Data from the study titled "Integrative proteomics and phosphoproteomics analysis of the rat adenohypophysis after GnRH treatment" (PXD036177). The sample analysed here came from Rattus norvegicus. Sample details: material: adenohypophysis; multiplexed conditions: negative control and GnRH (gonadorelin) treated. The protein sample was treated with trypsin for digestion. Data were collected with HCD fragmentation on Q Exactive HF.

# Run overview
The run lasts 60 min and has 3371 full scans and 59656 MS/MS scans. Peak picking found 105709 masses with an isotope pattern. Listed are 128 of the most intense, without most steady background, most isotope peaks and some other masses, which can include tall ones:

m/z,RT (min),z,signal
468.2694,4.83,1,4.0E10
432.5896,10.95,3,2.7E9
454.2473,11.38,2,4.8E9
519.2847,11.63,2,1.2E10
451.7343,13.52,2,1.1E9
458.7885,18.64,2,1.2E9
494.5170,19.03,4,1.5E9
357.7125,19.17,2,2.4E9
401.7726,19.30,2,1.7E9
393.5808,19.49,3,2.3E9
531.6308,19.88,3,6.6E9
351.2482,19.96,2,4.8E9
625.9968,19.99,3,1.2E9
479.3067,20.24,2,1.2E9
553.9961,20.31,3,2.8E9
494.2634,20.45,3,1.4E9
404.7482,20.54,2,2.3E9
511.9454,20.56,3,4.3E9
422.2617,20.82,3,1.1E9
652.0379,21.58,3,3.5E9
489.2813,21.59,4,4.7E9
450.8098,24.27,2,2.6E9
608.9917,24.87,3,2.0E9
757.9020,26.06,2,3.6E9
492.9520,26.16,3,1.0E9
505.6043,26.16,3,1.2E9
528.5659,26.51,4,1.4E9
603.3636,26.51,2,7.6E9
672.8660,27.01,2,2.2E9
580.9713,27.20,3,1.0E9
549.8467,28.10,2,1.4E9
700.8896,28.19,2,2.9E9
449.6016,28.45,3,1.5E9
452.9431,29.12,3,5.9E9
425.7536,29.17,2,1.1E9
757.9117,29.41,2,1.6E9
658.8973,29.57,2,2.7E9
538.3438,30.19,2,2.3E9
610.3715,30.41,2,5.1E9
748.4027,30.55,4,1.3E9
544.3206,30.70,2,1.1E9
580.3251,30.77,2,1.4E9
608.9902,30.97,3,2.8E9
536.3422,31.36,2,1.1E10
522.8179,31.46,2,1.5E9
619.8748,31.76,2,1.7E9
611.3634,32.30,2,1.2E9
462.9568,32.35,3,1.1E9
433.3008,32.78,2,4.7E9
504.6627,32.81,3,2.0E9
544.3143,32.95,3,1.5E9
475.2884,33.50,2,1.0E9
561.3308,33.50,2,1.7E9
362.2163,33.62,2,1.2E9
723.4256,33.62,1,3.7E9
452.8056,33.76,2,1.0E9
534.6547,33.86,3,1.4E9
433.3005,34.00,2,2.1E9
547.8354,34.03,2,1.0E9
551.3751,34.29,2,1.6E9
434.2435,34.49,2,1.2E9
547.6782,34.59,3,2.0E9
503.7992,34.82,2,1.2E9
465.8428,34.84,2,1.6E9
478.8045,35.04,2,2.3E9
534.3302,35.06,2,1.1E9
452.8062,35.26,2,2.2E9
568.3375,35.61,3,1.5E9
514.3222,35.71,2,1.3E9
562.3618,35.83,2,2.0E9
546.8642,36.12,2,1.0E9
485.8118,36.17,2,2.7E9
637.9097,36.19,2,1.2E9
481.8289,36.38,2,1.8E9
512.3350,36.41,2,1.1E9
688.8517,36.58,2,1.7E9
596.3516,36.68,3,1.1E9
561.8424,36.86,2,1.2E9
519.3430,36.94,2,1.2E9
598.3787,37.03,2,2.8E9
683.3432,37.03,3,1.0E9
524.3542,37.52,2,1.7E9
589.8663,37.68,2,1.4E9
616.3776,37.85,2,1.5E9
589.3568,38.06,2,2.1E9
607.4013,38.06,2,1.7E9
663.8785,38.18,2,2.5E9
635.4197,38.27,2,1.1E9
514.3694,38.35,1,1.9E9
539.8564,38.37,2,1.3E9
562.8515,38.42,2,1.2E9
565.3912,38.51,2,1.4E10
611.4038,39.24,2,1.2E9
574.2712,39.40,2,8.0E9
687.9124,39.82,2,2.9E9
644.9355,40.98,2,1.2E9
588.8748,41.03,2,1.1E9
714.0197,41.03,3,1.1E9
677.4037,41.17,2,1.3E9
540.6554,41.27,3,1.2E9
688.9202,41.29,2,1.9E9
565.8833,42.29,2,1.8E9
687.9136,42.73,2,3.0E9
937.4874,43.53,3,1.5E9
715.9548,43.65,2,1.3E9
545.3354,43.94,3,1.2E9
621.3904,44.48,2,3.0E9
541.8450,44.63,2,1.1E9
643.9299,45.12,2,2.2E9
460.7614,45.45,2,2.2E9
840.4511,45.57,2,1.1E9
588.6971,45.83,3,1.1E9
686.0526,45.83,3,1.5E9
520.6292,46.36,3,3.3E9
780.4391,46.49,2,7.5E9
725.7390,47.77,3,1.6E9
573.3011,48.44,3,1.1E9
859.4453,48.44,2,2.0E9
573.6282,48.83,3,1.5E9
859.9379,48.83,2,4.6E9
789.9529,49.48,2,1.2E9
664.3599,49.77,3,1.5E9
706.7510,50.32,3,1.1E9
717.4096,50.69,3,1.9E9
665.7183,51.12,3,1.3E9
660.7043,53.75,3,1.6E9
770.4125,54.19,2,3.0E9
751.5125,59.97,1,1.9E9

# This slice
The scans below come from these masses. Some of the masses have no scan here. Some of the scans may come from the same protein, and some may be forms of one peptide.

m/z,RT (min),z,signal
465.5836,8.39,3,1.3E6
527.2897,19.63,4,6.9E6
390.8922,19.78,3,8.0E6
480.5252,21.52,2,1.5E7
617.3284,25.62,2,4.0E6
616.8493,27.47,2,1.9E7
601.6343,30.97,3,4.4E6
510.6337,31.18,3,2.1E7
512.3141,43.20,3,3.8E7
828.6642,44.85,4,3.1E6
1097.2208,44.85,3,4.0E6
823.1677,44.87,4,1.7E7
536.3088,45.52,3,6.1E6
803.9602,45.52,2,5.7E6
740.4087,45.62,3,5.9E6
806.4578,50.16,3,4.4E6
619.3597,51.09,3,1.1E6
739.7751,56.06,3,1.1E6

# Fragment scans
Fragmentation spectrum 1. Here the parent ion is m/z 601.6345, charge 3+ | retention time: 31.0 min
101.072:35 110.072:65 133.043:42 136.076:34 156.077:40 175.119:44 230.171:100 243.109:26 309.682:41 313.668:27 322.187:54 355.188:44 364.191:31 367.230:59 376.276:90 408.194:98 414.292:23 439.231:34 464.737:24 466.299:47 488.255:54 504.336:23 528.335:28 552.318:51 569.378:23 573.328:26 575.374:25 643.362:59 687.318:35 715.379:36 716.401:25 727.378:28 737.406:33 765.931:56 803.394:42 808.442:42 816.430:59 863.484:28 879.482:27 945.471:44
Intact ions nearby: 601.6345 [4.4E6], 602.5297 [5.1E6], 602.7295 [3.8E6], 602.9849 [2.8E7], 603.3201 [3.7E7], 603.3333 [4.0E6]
Labelled peaks:
* 175.119 = y1
* 439.231 = y3
* 552.318 = y4
* 715.379 = y5
* 816.430 = y6
* 945.471 = y7
* 367.230 = b1
* 466.299 = b2
* 313.668 = b3^2
* 727.378 = b4
* 364.191 = b4^2
* 355.188 = b4-H2O^2
* 110.072 = imm H
* 133.043 = imm C(cam)
* 136.076 = imm Y
* 230.171 = whole tag
Match: [+229.1629]-HVC[+57.0215]TMETYITYR (confidence 99%)

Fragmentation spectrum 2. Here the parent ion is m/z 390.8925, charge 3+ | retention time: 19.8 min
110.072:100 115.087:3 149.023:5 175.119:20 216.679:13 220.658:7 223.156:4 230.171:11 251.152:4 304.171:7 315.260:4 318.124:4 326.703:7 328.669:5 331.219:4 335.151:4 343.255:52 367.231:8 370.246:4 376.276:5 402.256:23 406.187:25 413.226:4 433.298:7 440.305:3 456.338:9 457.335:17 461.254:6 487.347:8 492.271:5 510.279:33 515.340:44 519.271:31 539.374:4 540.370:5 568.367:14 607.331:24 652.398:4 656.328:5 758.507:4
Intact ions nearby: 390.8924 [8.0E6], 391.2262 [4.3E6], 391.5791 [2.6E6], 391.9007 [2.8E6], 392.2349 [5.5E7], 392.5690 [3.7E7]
Labelled peaks:
* 175.119 = y1
* 335.151 = y2
* 406.187 = y3
* 519.271 = y4
* 656.328 = y5
* 328.669 = y5^2
* 331.219 = b1
* 402.256 = b2
* 515.340 = b3
* 652.398 = b4
* 326.703 = b4^2
* 318.124 = y2-NH3
* 487.347 = a3
* 223.156 = int(LH-CO)
* 251.152 = int(LH)
* 110.072 = imm H
* 230.171 = whole tag
Match: [+229.1629]-TALHLAC[+57.0215]R (confidence 99%)

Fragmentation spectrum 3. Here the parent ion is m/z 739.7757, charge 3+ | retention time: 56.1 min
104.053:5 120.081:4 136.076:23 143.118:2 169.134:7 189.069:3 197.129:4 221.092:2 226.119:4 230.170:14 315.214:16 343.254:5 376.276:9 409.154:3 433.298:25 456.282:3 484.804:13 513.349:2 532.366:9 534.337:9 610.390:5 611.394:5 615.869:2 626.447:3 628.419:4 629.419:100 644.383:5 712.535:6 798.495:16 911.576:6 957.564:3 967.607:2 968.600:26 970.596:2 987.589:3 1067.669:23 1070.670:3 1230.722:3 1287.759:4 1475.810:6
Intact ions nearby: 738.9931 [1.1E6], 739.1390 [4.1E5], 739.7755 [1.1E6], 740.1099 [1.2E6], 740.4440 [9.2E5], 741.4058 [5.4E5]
Labelled peaks:
* 376.276 = y1
* 433.298 = y2
* 532.366 = y3
* 629.419 = y4
* 315.214 = y4^2
* 987.589 = y8
* 343.254 = b1
* 626.447 = b4
* 798.495 = b6
* 911.576 = b7
* 968.600 = b8
* 1067.669 = b9
* 1230.722 = b10
* 1287.759 = b11
* 1475.810 = b13
* 169.134 = int(PV-CO)
* 189.069 = int(GM)
* 197.129 = int(PV)
* 221.092 = int(YG)
* 409.154 = int(YGMG)
* 104.053 = imm M
* 136.076 = imm Y
* 230.170 = whole tag
Match: [+229.1629]-ILGLGDLGVYGMGIPVGK[+229.1629] (confidence 99%)

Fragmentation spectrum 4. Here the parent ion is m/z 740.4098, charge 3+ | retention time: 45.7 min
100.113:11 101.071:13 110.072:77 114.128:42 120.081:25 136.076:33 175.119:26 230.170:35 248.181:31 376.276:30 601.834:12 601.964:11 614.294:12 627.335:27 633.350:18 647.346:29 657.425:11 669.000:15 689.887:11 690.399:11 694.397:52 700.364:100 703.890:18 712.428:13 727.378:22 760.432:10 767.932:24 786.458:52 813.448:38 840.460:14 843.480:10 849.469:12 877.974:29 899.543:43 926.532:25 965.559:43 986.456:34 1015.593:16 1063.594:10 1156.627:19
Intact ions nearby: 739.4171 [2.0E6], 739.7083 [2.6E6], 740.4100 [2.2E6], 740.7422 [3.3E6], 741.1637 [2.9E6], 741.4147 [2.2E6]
Labelled peaks:
* 175.119 = y1
* 700.364 = y6
* 813.448 = y7
* 926.532 = y8
* 1063.594 = y9
* 786.458 = b6
* 899.543 = b7
* 1156.627 = b9
* 647.346 = b10^2
* 703.890 = b11^2
* 760.432 = b12^2
* 110.072 = imm H
* 230.170 = whole tag
Match: [+229.1629]-LGGTVELPC[+57.0215]HLLPPTTER (confidence 90%)

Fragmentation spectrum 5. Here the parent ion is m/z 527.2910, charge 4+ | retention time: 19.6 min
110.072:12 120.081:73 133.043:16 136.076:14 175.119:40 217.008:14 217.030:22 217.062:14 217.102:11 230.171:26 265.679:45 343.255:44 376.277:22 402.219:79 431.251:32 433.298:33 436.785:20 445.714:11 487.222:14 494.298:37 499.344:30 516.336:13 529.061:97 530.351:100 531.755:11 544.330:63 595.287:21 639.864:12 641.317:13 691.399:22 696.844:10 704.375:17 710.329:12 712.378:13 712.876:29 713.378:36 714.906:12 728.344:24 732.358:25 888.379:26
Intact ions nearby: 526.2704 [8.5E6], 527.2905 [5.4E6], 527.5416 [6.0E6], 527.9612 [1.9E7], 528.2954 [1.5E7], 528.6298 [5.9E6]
Labelled peaks:
* 376.277 = y1
* 433.298 = y2
* 530.351 = y3
* 265.679 = y3^2
* 402.219 = b2
* 696.844 = b11^2
* 732.358 = b12^2
* 110.072 = imm H
* 230.171 = whole tag
Match: [+229.1629]-GDPPRDTHADTALPGK[+229.1629] (confidence 90%)
Likely co-fragmented peptide: [+229.1629]-SNIFC[+57.0215]SNTNHR [z=3] - y1 175.119, b3 544.330, b4 691.399, y6 728.344, y7 888.379

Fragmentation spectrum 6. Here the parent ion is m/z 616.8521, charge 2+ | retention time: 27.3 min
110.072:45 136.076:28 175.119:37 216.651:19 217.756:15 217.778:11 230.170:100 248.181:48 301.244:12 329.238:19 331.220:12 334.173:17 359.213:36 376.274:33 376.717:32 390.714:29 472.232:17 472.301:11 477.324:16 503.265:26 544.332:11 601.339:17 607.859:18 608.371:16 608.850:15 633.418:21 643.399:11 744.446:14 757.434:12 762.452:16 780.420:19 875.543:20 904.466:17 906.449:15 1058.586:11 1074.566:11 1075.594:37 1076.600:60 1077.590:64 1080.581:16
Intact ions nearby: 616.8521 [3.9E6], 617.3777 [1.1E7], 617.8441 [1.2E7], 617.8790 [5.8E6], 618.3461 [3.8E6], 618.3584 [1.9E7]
Labelled peaks:
* 175.119 = y1
* 904.466 = y7
* 329.238 = b1
* 544.332 = b3
* 643.399 = b4
* 744.446 = b5
* 1058.586 = b7
* 472.232 = y3-NH3
* 301.244 = a1
* 230.170 = whole tag
Match: [+229.1629]-VSQVTWQR (confidence 99%)

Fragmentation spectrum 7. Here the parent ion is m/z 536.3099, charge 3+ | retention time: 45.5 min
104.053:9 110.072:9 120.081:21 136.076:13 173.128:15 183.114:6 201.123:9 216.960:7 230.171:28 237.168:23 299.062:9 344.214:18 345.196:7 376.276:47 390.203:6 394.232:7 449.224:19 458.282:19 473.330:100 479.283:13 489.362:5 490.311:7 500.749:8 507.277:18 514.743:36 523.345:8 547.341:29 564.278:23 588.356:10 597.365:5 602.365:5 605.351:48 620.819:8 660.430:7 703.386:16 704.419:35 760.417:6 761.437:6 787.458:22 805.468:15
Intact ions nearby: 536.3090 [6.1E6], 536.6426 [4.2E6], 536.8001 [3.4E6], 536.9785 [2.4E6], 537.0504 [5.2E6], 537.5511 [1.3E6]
Labelled peaks:
* 376.276 = y1
* 473.330 = y2
* 237.168 = y2^2
* 588.356 = y3
* 703.386 = y4
* 345.196 = b1
* 458.282 = b2
* 605.351 = b3
* 704.419 = b4
* 805.468 = b5
* 787.458 = b5-H2O
* 173.128 = int(VT-CO)
* 183.114 = int(VT-H2O)
* 201.123 = int(VT)
* 120.081 = imm F
* 230.171 = whole tag
Match: [+229.1629]-DLFVTVDDPK[+229.1629] (confidence 99%)

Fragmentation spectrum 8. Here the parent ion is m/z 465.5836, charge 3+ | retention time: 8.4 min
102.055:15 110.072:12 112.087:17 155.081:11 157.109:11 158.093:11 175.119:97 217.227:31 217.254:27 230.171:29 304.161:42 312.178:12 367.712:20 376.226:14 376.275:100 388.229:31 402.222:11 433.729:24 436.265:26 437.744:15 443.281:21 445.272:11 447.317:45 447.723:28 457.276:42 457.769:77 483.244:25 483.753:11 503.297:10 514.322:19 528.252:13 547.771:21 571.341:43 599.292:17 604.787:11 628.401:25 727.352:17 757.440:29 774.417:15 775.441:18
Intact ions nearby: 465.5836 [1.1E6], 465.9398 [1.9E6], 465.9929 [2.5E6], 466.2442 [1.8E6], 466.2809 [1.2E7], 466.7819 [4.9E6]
Labelled peaks:
* 175.119 = y1
* 312.178 = y2
* 528.252 = y4
* 599.292 = y5
* 727.352 = y7
* 547.771 = y12^2
* 443.281 = b3
* 514.322 = b4
* 571.341 = b5
* 157.109 = y1-H2O
* 158.093 = y1-NH3
* 102.055 = imm E
* 110.072 = imm H
* 112.087 = imm R-NH3
* 230.171 = whole tag
Match: [+229.1629]-AAAAGPGAASEHR (confidence 99%)

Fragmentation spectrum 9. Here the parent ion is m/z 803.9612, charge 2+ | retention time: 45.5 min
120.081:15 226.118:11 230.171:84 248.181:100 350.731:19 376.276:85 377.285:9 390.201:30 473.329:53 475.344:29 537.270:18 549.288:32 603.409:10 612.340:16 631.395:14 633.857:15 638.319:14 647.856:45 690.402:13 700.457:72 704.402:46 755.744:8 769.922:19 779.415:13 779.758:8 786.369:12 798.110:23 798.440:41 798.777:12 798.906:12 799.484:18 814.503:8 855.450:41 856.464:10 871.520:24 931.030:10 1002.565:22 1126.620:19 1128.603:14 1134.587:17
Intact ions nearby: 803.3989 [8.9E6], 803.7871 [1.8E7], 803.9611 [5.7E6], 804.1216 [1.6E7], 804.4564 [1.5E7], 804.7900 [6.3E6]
Labelled peaks:
* 376.276 = y1
* 473.329 = y2
* 1002.565 = y7
* 1134.587 = b8
* 120.081 = imm F
* 230.171 = whole tag
Match: [+229.1629]-DLFVTVDDPK[+229.1629] (confidence 90%)

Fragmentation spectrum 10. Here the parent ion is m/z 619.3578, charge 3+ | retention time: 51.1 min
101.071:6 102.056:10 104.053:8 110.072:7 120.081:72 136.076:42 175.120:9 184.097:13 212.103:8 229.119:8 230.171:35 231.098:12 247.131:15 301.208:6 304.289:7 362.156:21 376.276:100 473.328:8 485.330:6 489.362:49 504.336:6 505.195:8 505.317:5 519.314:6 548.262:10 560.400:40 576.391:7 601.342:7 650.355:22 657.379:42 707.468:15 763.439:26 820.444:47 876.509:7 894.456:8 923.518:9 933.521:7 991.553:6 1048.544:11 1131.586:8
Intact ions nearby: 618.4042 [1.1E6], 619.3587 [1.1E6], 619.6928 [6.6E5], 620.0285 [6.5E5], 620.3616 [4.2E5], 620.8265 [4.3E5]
Labelled peaks:
* 376.276 = y1
* 489.362 = y2
* 560.400 = y3
* 707.468 = y4
* 301.208 = b1
* 485.330 = b3
* 657.379 = b5
* 820.444 = b6
* 933.521 = b7
* 1131.586 = b9-H2O
* 229.119 = int(LD)
* 120.081 = imm F
* 136.076 = imm Y
* 230.171 = whole tag
Match: [+229.1629]-AAIGDYLDTFALK[+229.1629] (confidence 99%)

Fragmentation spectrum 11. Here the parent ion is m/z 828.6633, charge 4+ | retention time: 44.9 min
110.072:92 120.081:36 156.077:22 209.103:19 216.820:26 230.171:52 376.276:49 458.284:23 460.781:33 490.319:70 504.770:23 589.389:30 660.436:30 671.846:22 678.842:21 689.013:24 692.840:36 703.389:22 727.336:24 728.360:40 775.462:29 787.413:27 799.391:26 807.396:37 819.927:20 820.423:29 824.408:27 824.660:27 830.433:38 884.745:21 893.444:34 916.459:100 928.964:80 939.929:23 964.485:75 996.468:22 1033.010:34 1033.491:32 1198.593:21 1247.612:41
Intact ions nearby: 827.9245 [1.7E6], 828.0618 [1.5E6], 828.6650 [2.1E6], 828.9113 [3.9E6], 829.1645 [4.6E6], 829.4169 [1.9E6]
Labelled peaks:
* 376.276 = y1
* 490.319 = y2
* 589.389 = y3
* 775.462 = y5
* 893.444 = y14^2
* 928.964 = y15^2
* 964.485 = y16^2
* 1033.010 = y17^2
* 689.013 = y17^3
* 1198.593 = y20^2
* 799.391 = y20^3
* 458.284 = b2
* 787.413 = b5
* 916.459 = b6
* 1247.612 = b9
* 692.840 = b10^2
* 728.360 = b11^2
* 807.396 = b13^2
* 939.929 = b15^2
* 996.468 = b16^2
* 824.408 = p-NH3^4
* 209.103 = int(AH)
* 110.072 = imm H
* 120.081 = imm F
* 230.171 = whole tag
* 824.660 = p-NH3^4+i
Match: [+229.1629]-IDSNQEPYAHAASENIPATFEDAVNK[+229.1629], carrying a sodium ion in place of a proton (+21.982 Da) at an undetermined site (confidence 90%)

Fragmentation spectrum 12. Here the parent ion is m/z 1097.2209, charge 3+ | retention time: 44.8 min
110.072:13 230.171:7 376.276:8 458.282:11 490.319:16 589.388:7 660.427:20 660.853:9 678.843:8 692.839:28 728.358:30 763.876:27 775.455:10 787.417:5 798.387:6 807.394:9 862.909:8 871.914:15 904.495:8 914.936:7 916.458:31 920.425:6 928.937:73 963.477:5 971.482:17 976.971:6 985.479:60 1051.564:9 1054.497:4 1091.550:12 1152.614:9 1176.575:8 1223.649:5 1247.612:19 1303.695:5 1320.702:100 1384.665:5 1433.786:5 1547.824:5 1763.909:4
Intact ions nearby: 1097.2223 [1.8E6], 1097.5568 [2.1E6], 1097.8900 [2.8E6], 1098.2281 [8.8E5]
Against scan 11, the neutral mass is about 21.98 Da lighter. Shared peaks include scan 11's b9, b10^2, b11^2, b13^2, y1, y2, y3 and y5. Moved by the same mass, divided by the ion's charge: scan 11's b15^2 to 928.937, b16^2 to 985.479.
Labelled peaks:
* 376.276 = y1
* 490.319 = y2
* 589.388 = y3
* 660.427 = y4
* 775.455 = y5
* 904.495 = y6
* 1051.564 = y7
* 1152.614 = y8
* 1223.649 = y9
* 1320.702 = y10
* 660.853 = y10^2
* 1433.786 = y11
* 1547.824 = y12
* 1763.909 = y14
* 458.282 = b2
* 787.417 = b5
* 916.458 = b6
* 1176.575 = b8
* 1247.612 = b9
* 1384.665 = b10
* 692.839 = b10^2
* 728.358 = b11^2
* 763.876 = b12^2
* 807.394 = b13^2
* 871.914 = b14^2
* 928.937 = b15^2
* 985.479 = b16^2
* 798.387 = b13-H2O^2
* 862.909 = b14-H2O^2
* 920.425 = b15-NH3^2
* 976.971 = b16-NH3^2
* 1091.550 = p-NH3^3
* 110.072 = imm H
* 230.171 = whole tag
Match: [+229.1629]-IDSNQEPYAHAASENIPATFEDAVNK[+229.1629] (confidence 99%)

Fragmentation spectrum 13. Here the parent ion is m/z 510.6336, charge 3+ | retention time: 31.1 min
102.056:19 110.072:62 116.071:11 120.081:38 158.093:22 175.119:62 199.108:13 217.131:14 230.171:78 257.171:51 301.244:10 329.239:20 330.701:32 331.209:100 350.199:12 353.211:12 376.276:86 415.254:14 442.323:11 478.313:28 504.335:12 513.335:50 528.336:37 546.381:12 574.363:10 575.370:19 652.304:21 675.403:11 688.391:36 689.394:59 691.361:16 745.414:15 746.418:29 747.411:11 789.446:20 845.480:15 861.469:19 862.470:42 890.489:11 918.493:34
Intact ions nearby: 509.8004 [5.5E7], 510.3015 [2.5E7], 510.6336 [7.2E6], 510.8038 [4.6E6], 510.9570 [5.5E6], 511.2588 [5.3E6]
Labelled peaks:
* 376.276 = y1
* 513.335 = y2
* 257.171 = y2^2
* 415.254 = b3
* 528.336 = b4
* 675.403 = b5
* 789.446 = b7
* 918.493 = b8
* 890.489 = a8
* 102.056 = imm E
* 110.072 = imm H
* 120.081 = imm F
* 230.171 = whole tag
Match: [+229.1629]-GGALFGGEVHK[+229.1629] (confidence 99%)

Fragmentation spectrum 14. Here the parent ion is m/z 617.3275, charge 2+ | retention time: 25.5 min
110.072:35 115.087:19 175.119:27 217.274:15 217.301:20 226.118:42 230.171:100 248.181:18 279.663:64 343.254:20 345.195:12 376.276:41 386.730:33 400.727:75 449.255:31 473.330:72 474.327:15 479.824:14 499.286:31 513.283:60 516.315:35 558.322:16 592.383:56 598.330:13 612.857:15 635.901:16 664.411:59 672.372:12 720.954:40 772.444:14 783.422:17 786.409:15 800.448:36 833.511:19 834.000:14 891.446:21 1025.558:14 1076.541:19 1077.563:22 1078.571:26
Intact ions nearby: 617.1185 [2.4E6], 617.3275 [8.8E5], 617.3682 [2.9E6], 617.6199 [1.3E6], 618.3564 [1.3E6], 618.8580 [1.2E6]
Labelled peaks:
* 175.119 = y1
* 345.195 = b1
* 672.372 = b4
* 786.409 = b5
* 230.171 = whole tag
Match: [+229.1629]-DVVENIC[+57.0215]R (confidence 90%)

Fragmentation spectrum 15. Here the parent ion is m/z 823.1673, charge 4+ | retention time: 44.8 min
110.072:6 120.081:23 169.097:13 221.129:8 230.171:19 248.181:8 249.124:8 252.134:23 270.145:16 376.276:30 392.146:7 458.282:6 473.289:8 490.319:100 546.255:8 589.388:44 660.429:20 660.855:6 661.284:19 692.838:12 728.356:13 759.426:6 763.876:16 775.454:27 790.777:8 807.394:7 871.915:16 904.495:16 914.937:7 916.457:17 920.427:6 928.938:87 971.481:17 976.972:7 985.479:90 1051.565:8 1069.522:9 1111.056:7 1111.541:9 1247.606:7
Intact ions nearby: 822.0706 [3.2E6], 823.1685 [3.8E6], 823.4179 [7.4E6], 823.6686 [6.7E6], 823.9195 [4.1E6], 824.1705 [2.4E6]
The same neutral mass as scan 12, at another charge and at about the same time. Recurring here: that scan's y1, y2, y3, y4, y5, y6, y7 and y10^2.
Labelled peaks:
* 376.276 = y1
* 490.319 = y2
* 589.388 = y3
* 660.429 = y4
* 775.454 = y5
* 904.495 = y6
* 1051.565 = y7
* 660.855 = y10^2
* 458.282 = b2
* 916.457 = b6
* 1247.606 = b9
* 692.838 = b10^2
* 728.356 = b11^2
* 763.876 = b12^2
* 807.394 = b13^2
* 871.915 = b14^2
* 928.938 = b15^2
* 985.479 = b16^2
* 1069.522 = b18^2
* 473.289 = y2-NH3
* 920.427 = b15-NH3^2
* 976.972 = b16-NH3^2
* 1111.541 = b19-NH3^2
* 169.097 = int(PA)
* 221.129 = int(TF-CO)
* 249.124 = int(TF)
* 252.134 = int(PAT-H2O)
* 270.145 = int(PAT)
* 392.146 = int(FED)
* 546.255 = int(PATFE)
* 661.284 = int(PATFED)
* 110.072 = imm H
* 120.081 = imm F
* 230.171 = whole tag
Match: [+229.1629]-IDSNQEPYAHAASENIPATFEDAVNK[+229.1629] (confidence 99%)

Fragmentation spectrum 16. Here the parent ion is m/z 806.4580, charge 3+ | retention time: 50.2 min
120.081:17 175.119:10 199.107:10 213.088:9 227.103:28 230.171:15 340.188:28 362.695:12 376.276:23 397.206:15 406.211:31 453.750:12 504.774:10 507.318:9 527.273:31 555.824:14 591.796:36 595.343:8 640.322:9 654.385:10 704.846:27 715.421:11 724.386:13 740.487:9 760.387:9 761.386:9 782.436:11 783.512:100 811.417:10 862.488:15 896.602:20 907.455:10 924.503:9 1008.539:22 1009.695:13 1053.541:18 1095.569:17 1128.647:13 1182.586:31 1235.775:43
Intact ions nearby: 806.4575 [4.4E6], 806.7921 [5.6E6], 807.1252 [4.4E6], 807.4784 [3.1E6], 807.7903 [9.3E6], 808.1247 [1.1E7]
Labelled peaks:
* 175.119 = y1
* 783.512 = y7
* 896.602 = y8
* 1235.775 = y11
* 595.343 = b3
* 724.386 = b4
* 362.695 = b4^2
* 811.417 = b5
* 406.211 = b5^2
* 924.503 = b6
* 1053.541 = b7
* 527.273 = b7^2
* 1182.586 = b8
* 591.796 = b8^2
* 640.322 = b9^2
* 704.846 = b10^2
* 761.386 = b11^2
* 397.206 = b5-H2O^2
* 453.750 = b6-H2O^2
* 199.107 = int(EP-CO)
* 227.103 = int(EP)
* 340.188 = int(PEL)
* 230.171 = whole tag
Match: [+229.1629]-VEHESLEEPELLPVILSVR (confidence 99%)

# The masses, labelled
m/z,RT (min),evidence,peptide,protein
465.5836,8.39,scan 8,[+229.1629]-AAAAGPGAASEHR,Agap1
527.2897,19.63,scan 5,[+229.1629]-GDPPRDTHADTALPGK[+229.1629],Tmpo
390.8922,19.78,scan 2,[+229.1629]-TALHLAC[+57.0215]R,Agap1
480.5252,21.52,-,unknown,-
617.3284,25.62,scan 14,[+229.1629]-DVVENIC[+57.0215]R,Tmpo
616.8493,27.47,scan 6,[+229.1629]-VSQVTWQR,Nectin2
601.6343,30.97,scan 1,[+229.1629]-HVC[+57.0215]TMETYITYR,Snx30
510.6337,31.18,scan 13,[+229.1629]-GGALFGGEVHK[+229.1629],Tmpo
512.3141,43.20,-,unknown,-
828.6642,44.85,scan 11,[+229.1629]-IDSNQEPYAHAASENIPATFEDAVNK[+229.1629] + a sodium ion in place of a proton (+21.982 Da) (site open),Me2
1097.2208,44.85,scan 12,[+229.1629]-IDSNQEPYAHAASENIPATFEDAVNK[+229.1629],Me2
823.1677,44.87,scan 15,[+229.1629]-IDSNQEPYAHAASENIPATFEDAVNK[+229.1629],Me2
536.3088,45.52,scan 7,[+229.1629]-DLFVTVDDPK[+229.1629],Snx30
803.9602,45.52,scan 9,[+229.1629]-DLFVTVDDPK[+229.1629],Snx30
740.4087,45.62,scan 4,[+229.1629]-LGGTVELPC[+57.0215]HLLPPTTER,Nectin2
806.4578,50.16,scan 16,[+229.1629]-VEHESLEEPELLPVILSVR,Nectin2
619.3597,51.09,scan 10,[+229.1629]-AAIGDYLDTFALK[+229.1629],Snx30
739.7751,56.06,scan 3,[+229.1629]-ILGLGDLGVYGMGIPVGK[+229.1629],Me2

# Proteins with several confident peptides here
- Scans 1, 7, 9 and 10: 3 peptides of Sorting nexin-30 (Snx30, A0A0G2JUF2). These scans cover residues 90-99, 101-112 and 243-255 of its 470 residues.
- Scans 2 and 8: 2 peptides of ArfGAP with GTPase domain, ankyrin repeat and PH domain 1 (Agap1, A0A8I6AWZ3). These scans cover residues 479-491 and 1264-1271 of its 1350 residues.
- Scans 3, 11, 12 and 15: 2 peptides of Malic enzyme (Me2, A0A0G2K502). These scans cover residues 180-197 and 372-397 of its 598 residues.
- Scans 4, 6 and 16: 3 peptides of Nectin cell adhesion molecule 2 (Nectin2, Q5FVC5). These scans cover residues 46-71 and 231-249 of its 530 residues.
- Scans 5, 13 and 14: 3 peptides of Solute carrier family 25 member 3 (Tmpo, A0A8I6AFR4). These scans cover residues 247-262, 322-329 and 673-683 of its 692 residues.